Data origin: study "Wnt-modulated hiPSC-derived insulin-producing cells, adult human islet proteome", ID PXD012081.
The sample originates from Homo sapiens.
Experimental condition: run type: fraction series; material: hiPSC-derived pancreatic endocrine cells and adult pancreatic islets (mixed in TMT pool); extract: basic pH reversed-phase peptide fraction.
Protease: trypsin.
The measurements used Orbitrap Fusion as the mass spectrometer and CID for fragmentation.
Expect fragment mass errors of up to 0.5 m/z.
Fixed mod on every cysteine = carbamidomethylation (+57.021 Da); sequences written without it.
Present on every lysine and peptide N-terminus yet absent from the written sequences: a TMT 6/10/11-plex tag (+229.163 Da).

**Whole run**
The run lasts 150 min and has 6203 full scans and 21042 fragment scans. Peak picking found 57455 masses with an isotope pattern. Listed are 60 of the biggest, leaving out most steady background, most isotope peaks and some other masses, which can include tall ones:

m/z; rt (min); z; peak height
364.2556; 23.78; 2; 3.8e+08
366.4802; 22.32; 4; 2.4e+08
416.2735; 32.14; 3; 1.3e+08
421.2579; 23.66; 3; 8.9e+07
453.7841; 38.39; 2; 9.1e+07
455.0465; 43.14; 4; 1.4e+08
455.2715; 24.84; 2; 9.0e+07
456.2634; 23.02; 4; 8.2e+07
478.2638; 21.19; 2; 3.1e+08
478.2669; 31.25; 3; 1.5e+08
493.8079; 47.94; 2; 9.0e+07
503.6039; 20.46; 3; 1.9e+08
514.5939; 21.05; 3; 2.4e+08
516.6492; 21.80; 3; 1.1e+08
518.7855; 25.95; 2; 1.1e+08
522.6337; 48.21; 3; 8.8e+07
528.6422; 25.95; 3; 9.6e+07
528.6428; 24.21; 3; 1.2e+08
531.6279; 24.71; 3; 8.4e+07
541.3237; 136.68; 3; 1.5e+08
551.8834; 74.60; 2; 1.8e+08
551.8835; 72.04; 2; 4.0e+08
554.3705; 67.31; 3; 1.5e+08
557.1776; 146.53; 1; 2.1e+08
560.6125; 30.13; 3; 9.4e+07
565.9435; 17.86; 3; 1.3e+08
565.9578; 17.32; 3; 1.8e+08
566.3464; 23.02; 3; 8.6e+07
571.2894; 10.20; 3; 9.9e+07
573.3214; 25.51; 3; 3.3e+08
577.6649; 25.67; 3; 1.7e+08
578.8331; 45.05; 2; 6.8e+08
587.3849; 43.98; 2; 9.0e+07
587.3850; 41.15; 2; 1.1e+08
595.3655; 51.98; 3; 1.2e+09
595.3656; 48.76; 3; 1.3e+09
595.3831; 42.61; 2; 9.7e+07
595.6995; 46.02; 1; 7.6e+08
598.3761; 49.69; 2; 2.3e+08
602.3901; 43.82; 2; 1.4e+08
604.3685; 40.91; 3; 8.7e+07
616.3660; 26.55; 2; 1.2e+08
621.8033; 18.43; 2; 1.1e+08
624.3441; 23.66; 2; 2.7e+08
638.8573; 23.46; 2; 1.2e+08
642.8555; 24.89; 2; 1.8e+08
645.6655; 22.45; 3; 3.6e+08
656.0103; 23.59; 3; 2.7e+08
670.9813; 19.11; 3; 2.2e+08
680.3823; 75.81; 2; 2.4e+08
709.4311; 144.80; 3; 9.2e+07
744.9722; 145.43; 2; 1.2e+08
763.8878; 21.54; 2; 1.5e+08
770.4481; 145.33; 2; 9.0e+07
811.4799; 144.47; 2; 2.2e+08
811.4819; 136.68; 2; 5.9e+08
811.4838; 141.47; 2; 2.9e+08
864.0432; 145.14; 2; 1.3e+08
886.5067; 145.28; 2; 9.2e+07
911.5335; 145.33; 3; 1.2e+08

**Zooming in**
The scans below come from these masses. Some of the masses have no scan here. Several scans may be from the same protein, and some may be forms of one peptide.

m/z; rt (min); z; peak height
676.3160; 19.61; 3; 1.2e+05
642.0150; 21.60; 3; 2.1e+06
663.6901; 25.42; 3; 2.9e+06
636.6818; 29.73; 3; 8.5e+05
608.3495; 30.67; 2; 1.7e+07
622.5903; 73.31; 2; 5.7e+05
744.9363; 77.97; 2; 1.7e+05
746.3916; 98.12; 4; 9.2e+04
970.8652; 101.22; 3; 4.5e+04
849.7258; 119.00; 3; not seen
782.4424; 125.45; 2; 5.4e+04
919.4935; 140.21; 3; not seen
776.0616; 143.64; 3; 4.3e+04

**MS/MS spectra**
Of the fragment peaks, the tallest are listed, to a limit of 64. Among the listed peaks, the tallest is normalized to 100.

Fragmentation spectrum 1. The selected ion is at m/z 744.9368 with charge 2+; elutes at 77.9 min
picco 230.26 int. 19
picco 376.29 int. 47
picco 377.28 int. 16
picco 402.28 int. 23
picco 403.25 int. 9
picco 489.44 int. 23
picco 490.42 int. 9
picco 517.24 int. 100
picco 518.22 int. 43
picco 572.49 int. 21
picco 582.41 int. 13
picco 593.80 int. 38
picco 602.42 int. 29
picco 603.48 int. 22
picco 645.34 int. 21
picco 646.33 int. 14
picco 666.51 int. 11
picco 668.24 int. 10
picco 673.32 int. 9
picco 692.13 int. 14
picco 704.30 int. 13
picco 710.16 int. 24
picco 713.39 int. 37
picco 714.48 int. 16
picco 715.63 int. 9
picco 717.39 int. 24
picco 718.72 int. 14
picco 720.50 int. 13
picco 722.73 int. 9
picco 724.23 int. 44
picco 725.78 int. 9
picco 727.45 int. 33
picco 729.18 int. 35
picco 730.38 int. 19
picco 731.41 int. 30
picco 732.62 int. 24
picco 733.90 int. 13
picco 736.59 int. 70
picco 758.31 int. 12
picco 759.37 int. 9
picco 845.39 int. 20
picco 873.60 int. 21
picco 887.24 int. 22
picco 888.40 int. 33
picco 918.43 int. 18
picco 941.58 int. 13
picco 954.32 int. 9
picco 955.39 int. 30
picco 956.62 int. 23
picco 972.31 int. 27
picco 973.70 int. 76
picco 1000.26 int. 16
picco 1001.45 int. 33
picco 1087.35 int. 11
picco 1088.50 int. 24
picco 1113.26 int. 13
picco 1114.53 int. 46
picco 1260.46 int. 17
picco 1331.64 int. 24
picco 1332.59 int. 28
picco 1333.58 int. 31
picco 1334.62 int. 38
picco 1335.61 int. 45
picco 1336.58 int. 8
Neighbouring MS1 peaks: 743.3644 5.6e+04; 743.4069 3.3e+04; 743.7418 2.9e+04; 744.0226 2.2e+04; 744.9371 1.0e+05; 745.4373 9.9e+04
Candidate sequences:
1. GDDQLELIK [99%]
From: Heterogeneous nuclear ribonucleoproteins C1/C2 (HNRNPC, P07910) (or a close relative)
Assigned peaks: 376.29 -> y1; 377.28 -> y1 M+1; 402.28 -> b2; 489.44 -> y2; 490.42 -> y2 M+1; 517.24 -> b3; 518.22 -> b3 M+1; 602.42 -> y3; 645.34 -> b4; 731.41 -> y4; 758.31 -> b5

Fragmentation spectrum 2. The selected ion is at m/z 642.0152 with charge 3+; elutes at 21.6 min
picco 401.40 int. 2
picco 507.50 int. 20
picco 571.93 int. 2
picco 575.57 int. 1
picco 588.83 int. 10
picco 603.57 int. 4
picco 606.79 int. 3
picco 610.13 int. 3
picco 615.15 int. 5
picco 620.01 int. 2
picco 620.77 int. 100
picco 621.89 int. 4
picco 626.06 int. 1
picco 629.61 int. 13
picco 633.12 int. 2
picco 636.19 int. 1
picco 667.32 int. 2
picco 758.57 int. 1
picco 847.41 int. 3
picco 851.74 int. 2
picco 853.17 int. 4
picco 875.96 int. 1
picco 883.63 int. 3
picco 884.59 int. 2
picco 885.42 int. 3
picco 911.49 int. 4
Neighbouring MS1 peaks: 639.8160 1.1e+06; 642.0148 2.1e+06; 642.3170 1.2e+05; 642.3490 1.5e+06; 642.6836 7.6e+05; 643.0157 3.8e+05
Candidate sequences:
1. DVKPDEDM(ox)SGK [90%]
From: Sickle tail protein homolog (KIAA1217, Q5T5P2)
Assigned peaks: 507.50 -> b5²⁺; 571.93 -> b6²⁺; 620.77 -> b7-H2O²⁺ or b7-NH3²⁺; 629.61 -> b7²⁺; 667.32 -> y4; 911.49 -> y6

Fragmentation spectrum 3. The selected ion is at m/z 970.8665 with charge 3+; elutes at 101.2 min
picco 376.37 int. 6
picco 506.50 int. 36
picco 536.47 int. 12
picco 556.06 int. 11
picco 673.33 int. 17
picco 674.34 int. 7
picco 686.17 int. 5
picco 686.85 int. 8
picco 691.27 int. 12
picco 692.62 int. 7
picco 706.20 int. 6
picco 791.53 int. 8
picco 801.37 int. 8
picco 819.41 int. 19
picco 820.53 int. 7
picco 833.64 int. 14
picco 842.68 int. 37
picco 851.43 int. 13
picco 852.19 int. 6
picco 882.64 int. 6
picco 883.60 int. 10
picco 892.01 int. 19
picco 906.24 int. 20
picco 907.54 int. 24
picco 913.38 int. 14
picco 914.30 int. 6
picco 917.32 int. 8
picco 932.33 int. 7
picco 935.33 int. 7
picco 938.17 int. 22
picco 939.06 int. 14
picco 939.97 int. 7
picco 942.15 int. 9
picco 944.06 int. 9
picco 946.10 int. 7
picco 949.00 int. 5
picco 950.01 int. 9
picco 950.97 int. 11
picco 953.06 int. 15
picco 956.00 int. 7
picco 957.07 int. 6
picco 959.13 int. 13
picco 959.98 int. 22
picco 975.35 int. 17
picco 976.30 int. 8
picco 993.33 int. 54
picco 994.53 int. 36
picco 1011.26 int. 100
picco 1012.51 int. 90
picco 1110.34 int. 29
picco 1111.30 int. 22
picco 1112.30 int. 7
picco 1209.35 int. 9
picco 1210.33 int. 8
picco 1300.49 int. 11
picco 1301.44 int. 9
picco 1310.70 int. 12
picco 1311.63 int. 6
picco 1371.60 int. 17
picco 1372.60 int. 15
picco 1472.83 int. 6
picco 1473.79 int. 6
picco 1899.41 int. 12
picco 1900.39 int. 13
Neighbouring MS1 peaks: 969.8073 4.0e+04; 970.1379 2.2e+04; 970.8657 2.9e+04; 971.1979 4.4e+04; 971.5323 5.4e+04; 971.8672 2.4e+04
Candidate sequences:
1. SSSGTGLSSPPLATQTVVPLQHCK [99%]
From: Transmembrane protein 39B (TMEM39B, Q9GZU3)
Assigned peaks: 506.50 -> y6²⁺; 556.06 -> y7²⁺; 673.33 -> y3; 674.34 -> y3 M+1; 686.85 -> b13²⁺; 706.20 -> b6; 819.41 -> b7; 820.53 -> b7 M+1; 842.68 -> b16-H2O²⁺; 851.43 -> b16²⁺; 892.01 -> b17-H2O²⁺; 906.24 -> b8; 959.98 -> y15²⁺; 975.35 -> b9-H2O; 976.30 -> b9-H2O M+1; 993.33 -> b9; 1011.26 -> y6; 1110.34 -> y7 or b21-H2O²⁺; 1209.35 -> y8; 1210.33 -> y8 M+1; 1300.49 -> b12; 1301.44 -> b12 M+1; 1310.70 -> y9; 1311.63 -> y9 M+1; 1371.60 -> b13; 1372.60 -> b13 M+1; 1472.83 -> b14; 1473.79 -> b14 M+1

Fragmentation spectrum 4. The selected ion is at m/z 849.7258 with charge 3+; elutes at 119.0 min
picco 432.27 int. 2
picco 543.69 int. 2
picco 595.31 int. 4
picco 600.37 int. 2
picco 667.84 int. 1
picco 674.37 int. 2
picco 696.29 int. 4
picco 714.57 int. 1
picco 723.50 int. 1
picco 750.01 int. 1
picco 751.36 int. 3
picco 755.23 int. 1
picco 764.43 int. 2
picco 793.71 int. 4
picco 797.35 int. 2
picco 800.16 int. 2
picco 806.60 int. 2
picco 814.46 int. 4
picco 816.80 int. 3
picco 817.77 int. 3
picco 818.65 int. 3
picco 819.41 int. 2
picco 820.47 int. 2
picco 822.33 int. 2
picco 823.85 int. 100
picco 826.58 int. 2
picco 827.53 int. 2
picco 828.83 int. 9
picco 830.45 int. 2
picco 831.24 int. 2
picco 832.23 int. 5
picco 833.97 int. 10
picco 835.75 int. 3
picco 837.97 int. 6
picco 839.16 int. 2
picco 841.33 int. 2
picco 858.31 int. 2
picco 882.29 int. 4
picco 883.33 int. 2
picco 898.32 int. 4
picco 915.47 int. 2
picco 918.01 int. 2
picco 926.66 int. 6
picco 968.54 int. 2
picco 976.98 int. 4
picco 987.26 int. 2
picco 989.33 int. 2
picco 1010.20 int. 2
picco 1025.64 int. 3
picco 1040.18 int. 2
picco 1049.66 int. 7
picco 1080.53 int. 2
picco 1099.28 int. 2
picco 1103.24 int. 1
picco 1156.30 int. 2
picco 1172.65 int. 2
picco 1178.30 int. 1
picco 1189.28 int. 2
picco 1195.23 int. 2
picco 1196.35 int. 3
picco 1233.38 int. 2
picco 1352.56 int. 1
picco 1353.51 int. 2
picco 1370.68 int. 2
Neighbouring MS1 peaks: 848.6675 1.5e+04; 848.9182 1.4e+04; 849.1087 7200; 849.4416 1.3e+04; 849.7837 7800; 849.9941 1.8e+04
Candidate sequences:
1. WIN(deam)DVEDSYGQQWTYEQR [80%]
2. other [20%]
From: Sodium/potassium-transporting ATPase subunit alpha-1 (ATP1A1, P05023), if the peptide is right
Assigned peaks: 432.27 -> y3; 595.31 -> y4; 696.29 -> y5; 882.29 -> y6; 883.33 -> y6 M+1; 926.66 -> b13²⁺; 976.98 -> b14²⁺

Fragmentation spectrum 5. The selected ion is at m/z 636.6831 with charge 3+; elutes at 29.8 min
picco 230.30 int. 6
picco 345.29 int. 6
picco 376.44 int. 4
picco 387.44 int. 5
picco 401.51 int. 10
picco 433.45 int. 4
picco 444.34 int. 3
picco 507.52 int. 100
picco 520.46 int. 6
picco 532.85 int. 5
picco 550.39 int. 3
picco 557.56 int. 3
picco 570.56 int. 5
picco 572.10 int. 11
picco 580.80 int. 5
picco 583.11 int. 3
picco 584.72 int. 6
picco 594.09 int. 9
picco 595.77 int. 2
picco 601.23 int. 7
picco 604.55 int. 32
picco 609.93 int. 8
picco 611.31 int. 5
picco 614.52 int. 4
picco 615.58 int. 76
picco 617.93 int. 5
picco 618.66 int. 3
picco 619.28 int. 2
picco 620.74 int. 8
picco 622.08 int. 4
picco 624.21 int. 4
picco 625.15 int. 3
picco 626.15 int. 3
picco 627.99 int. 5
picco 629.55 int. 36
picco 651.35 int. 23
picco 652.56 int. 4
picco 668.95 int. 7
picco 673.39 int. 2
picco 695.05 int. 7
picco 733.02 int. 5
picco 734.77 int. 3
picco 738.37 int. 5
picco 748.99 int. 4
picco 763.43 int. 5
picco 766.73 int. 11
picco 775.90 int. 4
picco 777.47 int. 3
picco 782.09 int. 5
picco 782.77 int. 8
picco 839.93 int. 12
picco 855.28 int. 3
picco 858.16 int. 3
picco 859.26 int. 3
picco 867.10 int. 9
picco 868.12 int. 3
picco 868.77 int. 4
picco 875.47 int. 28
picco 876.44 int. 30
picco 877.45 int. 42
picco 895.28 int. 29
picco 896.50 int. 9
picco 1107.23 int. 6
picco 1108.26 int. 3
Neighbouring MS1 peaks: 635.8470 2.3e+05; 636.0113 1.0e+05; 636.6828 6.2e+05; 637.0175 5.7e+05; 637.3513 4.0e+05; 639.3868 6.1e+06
Compared with scan 2, this peptide measures about 16.00 Da lighter. Recurring here: that scan's b5²⁺, b6²⁺ and b7²⁺. Moved by the same mass: scan 2's y4 to 651.35, y6 to 895.28.
Candidate sequences:
1. DVKPDEDMSGK [99%]
From: Sickle tail protein homolog (KIAA1217, Q5T5P2)
Assigned peaks: 345.29 -> b1; 376.44 -> y1; 401.51 -> b3²⁺; 433.45 -> y2; 444.34 -> b2; 507.52 -> b5²⁺; 520.46 -> y3; 572.10 -> b6²⁺; 629.55 -> b7²⁺; 651.35 -> y4; 695.05 -> b8²⁺; 733.02 -> y9²⁺; 766.73 -> y5 or b10²⁺; 895.28 -> y6

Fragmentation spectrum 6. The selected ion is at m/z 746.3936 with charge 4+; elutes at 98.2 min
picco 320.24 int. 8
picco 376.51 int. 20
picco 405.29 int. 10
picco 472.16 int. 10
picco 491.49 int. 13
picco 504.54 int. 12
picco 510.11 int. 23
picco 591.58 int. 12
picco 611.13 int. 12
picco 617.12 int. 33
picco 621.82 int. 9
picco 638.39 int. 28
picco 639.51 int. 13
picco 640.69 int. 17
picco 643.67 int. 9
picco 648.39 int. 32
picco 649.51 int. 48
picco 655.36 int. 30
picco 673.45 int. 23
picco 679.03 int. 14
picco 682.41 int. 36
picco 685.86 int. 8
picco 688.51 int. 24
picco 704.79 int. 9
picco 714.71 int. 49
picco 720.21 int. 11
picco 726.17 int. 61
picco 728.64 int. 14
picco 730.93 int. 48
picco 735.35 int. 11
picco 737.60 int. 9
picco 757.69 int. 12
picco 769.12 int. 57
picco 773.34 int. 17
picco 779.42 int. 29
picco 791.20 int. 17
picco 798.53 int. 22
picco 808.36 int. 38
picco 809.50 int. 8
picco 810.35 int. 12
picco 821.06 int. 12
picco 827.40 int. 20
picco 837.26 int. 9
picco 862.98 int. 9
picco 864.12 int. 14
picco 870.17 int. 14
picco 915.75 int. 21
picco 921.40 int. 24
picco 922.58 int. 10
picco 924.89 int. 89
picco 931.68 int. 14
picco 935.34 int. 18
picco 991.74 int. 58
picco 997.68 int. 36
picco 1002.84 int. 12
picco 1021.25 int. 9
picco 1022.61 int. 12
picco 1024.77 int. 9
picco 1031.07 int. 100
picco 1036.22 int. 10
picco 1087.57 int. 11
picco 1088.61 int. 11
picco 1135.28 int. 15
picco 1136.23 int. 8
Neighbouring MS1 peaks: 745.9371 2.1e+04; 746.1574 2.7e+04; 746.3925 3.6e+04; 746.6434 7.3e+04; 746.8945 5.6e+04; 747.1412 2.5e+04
Candidate sequences:
1. TTPM(ox)DSTGVPHILEHTVLCGSQK [99%]
From: Presequence protease, mitochondrial (PITRM1, Q5JRX3)
Assigned peaks: 617.12 -> y14³⁺ or b10²⁺; 648.39 -> y4; 798.53 -> b13²⁺ or y12-H2O²⁺; 808.36 -> y5; 809.50 -> y5 M+1; 862.98 -> b14²⁺; 921.40 -> y6; 922.58 -> y6 M+1; 924.89 -> y14²⁺; 931.68 -> b15²⁺; 1002.84 -> y16²⁺; 1022.61 -> b17-H2O²⁺

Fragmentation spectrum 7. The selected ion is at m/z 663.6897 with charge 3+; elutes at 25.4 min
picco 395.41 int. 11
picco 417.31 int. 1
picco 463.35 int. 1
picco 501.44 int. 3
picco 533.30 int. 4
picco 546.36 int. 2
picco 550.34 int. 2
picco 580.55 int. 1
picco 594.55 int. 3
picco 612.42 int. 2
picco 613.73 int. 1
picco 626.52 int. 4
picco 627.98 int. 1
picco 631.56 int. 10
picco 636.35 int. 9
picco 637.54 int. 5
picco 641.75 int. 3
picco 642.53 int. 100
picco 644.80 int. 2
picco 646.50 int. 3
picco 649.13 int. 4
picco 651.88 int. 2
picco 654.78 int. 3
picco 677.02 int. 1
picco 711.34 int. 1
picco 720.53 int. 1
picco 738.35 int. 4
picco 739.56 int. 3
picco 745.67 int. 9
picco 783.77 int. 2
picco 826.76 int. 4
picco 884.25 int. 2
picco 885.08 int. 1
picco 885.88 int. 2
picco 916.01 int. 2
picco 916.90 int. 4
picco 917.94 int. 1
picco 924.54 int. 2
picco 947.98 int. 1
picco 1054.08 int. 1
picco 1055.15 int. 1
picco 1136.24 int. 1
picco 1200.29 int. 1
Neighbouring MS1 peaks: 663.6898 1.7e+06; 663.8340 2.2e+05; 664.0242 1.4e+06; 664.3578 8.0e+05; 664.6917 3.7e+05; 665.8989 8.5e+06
Candidate sequences:
1. KSDM(ox)EWTSSSK [99%]
From: Helicase-like transcription factor (HLTF, Q14527)
Assigned peaks: 395.41 -> b3²⁺; 626.52 -> b6²⁺; 646.50 -> a2; 738.35 -> y5; 924.54 -> y6

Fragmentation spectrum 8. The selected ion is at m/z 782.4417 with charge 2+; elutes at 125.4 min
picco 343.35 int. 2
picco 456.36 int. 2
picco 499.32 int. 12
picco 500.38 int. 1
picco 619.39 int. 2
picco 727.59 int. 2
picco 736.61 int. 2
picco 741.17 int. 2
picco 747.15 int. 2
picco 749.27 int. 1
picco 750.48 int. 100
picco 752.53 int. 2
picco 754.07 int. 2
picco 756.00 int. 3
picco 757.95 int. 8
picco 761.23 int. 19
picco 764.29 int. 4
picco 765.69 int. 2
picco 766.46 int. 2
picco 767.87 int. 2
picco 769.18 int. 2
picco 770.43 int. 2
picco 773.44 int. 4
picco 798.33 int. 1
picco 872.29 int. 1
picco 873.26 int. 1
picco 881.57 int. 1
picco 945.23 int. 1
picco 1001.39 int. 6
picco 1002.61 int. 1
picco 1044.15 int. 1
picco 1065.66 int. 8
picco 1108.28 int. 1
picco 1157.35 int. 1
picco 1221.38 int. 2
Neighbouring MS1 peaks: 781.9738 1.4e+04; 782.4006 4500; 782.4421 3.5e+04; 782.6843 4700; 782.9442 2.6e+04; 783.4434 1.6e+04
Candidate sequences:
1. LLYM(ox)AIDGVAPR [90%]
From: 5'-3' exoribonuclease 2 (XRN2, Q9H0D6)
Assigned peaks: 456.36 -> b2; 499.32 -> y5; 500.38 -> y5 M+1; 766.46 -> b4; 773.44 -> prec-H2O²⁺; 1065.66 -> b7

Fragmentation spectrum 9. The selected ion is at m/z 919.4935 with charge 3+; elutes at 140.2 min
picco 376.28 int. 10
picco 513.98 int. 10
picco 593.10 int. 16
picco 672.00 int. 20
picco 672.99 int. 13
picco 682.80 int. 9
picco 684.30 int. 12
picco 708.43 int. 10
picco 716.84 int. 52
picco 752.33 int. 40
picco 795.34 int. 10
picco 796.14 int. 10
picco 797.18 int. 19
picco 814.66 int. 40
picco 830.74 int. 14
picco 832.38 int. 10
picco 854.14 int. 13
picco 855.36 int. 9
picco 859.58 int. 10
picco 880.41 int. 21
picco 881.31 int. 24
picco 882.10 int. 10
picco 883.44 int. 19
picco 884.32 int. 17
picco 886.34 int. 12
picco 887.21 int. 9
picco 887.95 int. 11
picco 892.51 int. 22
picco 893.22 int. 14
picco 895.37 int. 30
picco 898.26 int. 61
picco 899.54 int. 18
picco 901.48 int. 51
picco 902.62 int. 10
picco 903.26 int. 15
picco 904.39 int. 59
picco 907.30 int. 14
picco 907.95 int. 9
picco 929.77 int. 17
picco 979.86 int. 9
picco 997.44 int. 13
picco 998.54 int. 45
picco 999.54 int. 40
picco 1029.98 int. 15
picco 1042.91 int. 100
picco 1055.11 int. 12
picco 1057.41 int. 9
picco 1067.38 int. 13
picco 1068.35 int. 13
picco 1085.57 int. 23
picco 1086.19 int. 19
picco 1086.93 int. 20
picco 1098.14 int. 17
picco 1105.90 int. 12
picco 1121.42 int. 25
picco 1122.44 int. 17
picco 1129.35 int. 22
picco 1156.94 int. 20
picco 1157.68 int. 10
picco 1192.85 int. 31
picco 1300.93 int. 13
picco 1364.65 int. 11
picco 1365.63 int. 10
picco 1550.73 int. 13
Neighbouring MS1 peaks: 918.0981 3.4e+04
Candidate sequences:
1. DGPNALTPPPTTPEWIKFCR via the M+1 peak [85%]
2. other [15%]
From: Sodium/potassium-transporting ATPase subunit alpha-1 (ATP1A1, P05023)
Assigned peaks: 684.30 -> b5; 832.38 -> y11²⁺; 880.41 -> b7-H2O; 881.31 -> y12²⁺ or b7-NH3; 898.26 -> b7; 929.77 -> y13²⁺; 1364.65 -> y8; 1365.63 -> y8 M+1

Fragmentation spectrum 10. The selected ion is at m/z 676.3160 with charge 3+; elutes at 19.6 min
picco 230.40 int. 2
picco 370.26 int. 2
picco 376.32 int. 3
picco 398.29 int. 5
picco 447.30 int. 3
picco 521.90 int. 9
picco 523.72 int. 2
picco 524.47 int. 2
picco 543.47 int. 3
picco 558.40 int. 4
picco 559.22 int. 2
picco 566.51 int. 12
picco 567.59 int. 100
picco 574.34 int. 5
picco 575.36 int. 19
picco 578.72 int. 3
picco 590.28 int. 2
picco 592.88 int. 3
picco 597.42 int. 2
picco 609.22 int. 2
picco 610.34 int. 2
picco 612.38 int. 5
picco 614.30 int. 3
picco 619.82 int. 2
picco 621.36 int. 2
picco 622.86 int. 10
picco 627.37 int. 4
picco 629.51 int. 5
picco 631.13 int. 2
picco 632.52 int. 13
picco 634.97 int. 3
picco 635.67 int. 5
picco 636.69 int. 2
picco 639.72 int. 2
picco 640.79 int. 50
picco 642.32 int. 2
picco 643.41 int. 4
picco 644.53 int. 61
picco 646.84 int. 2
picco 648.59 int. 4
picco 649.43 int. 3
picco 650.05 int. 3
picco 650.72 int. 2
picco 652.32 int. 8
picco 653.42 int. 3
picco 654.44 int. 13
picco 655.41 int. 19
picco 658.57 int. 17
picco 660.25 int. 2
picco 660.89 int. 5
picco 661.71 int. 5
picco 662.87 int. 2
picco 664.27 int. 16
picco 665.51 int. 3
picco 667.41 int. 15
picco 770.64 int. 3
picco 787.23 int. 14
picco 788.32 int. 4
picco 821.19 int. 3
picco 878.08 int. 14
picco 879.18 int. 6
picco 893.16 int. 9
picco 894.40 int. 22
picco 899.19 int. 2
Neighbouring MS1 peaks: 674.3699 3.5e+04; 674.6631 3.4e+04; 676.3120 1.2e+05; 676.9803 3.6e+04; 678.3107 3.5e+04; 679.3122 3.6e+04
Candidate sequences: no reliable match

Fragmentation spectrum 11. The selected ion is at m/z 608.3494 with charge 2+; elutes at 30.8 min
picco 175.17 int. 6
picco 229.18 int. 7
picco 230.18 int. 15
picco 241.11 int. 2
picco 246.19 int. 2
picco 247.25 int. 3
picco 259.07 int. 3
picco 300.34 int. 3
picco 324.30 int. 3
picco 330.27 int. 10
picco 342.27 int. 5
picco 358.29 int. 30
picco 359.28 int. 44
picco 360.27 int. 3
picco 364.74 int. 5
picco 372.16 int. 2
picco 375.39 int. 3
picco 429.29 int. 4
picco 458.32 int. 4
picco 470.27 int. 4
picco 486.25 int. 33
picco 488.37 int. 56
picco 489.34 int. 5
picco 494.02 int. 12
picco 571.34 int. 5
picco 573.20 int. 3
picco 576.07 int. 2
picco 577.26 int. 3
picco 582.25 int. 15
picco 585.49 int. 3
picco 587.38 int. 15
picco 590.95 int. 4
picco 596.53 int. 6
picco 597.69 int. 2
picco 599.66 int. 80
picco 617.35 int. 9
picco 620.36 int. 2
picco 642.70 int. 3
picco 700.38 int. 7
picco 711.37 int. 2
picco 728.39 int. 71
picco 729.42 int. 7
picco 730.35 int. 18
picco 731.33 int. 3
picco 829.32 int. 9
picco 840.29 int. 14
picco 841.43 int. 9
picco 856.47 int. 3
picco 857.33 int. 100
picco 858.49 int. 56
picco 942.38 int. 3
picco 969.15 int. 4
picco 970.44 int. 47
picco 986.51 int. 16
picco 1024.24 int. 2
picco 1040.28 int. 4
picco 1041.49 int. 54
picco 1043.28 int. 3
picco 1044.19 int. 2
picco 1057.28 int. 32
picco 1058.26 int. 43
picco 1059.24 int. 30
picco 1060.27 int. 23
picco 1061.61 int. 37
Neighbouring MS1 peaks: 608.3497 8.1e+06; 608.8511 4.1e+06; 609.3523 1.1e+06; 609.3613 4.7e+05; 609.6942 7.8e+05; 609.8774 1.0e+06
Candidate sequences:
1. QQLEELAR [99%]
From: Glutathione synthetase (GSS, P48637)
Assigned peaks: 175.17 -> y1; 229.18 -> y2-NH3; 246.19 -> y2; 330.27 -> a1; 342.27 -> y3-NH3; 358.29 -> b1; 359.28 -> y3; 360.27 -> y3 M+1; 458.32 -> a2; 470.27 -> y4-H2O; 486.25 -> b2; 488.37 -> y4; 489.34 -> y4 M+1; 571.34 -> a3; 582.25 -> b3-NH3; 599.66 -> prec-H2O²⁺; 617.35 -> y5; 700.38 -> a4; 711.37 -> b4-NH3; 728.39 -> b4; 729.42 -> b4 M+1; 730.35 -> y6; 731.33 -> y6 M+1; 840.29 -> b5-NH3 or y7-H2O; 857.33 -> b5; 858.49 -> y7; 970.44 -> b6; 1041.49 -> b7

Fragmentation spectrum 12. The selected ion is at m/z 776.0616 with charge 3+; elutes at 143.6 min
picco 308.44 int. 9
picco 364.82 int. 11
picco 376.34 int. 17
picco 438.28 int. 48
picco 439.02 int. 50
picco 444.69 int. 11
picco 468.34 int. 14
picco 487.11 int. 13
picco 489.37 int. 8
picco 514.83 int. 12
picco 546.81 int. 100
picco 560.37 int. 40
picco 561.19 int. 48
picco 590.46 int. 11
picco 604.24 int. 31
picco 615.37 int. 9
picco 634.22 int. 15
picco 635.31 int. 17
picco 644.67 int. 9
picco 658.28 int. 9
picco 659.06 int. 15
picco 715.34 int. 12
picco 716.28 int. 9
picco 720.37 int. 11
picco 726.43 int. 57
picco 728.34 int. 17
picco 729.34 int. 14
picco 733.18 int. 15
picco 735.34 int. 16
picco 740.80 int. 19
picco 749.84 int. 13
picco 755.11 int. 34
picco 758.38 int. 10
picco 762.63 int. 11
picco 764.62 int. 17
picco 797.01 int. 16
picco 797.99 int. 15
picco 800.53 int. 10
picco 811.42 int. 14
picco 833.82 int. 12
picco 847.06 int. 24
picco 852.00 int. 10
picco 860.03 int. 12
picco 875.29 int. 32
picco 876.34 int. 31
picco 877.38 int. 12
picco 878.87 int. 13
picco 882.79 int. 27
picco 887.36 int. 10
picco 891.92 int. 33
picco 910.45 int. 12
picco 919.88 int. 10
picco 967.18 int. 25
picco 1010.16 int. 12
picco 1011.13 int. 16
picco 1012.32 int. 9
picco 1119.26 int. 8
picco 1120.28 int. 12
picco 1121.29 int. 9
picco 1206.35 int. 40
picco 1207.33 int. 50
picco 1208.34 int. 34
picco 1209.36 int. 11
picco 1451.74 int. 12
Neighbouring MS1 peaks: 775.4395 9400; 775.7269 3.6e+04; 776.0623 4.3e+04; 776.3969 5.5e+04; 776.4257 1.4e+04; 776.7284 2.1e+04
Candidate sequences:
1. THFLM(ox)PFPVN(deam)YVGECIR [60%]
2. THFLM(ox)PFPVNYVGECIR via the M+1 peak [15%]
3. other [25%]
Deamidation and a 13C precursor both add about 1 Da.
From: Presequence protease, mitochondrial (PITRM1, Q5JRX3), if the peptide is right
Assigned peaks for the first candidate: 364.82 -> b4²⁺; 438.28 -> b5²⁺; 546.81 -> y9-H2O²⁺; 560.37 -> b7²⁺; 604.24 -> y10²⁺; 615.37 -> b3; 634.22 -> y5; 658.28 -> b9²⁺; 726.43 -> y12²⁺; 728.34 -> b4; 733.18 -> y6; 847.06 -> b12²⁺; 875.29 -> b5 or b13²⁺; 1011.13 -> y8 or b15-H2O²⁺; 1119.26 -> b7; 1207.33 -> y10; 1208.34 -> y10 M+1

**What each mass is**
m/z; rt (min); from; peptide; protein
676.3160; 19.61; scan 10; no label; -
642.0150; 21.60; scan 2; DVKPDEDM(ox)SGK; KIAA1217
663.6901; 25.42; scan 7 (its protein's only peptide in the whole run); KSDM(ox)EWTSSSK; HLTF (rests on one peptide)
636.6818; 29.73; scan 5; DVKPDEDMSGK; KIAA1217
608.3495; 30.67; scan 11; QQLEELAR; GSS
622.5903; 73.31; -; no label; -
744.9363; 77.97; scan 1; GDDQLELIK; HNRNPC (or a close relative)
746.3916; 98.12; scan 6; TTPM(ox)DSTGVPHILEHTVLCGSQK; PITRM1
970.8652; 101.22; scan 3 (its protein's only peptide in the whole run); SSSGTGLSSPPLATQTVVPLQHCK; TMEM39B (rests on one peptide)
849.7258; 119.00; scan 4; WIN(deam)DVEDSYGQQWTYEQR (uncertain); ATP1A1, if the peptide is right
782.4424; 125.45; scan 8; LLYM(ox)AIDGVAPR; XRN2
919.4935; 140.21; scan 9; DGPNALTPPPTTPEWIKFCR via the M+1 peak; ATP1A1
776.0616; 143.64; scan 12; THFLM(ox)PFPVN(deam)YVGECIR (uncertain); PITRM1, if the peptide is right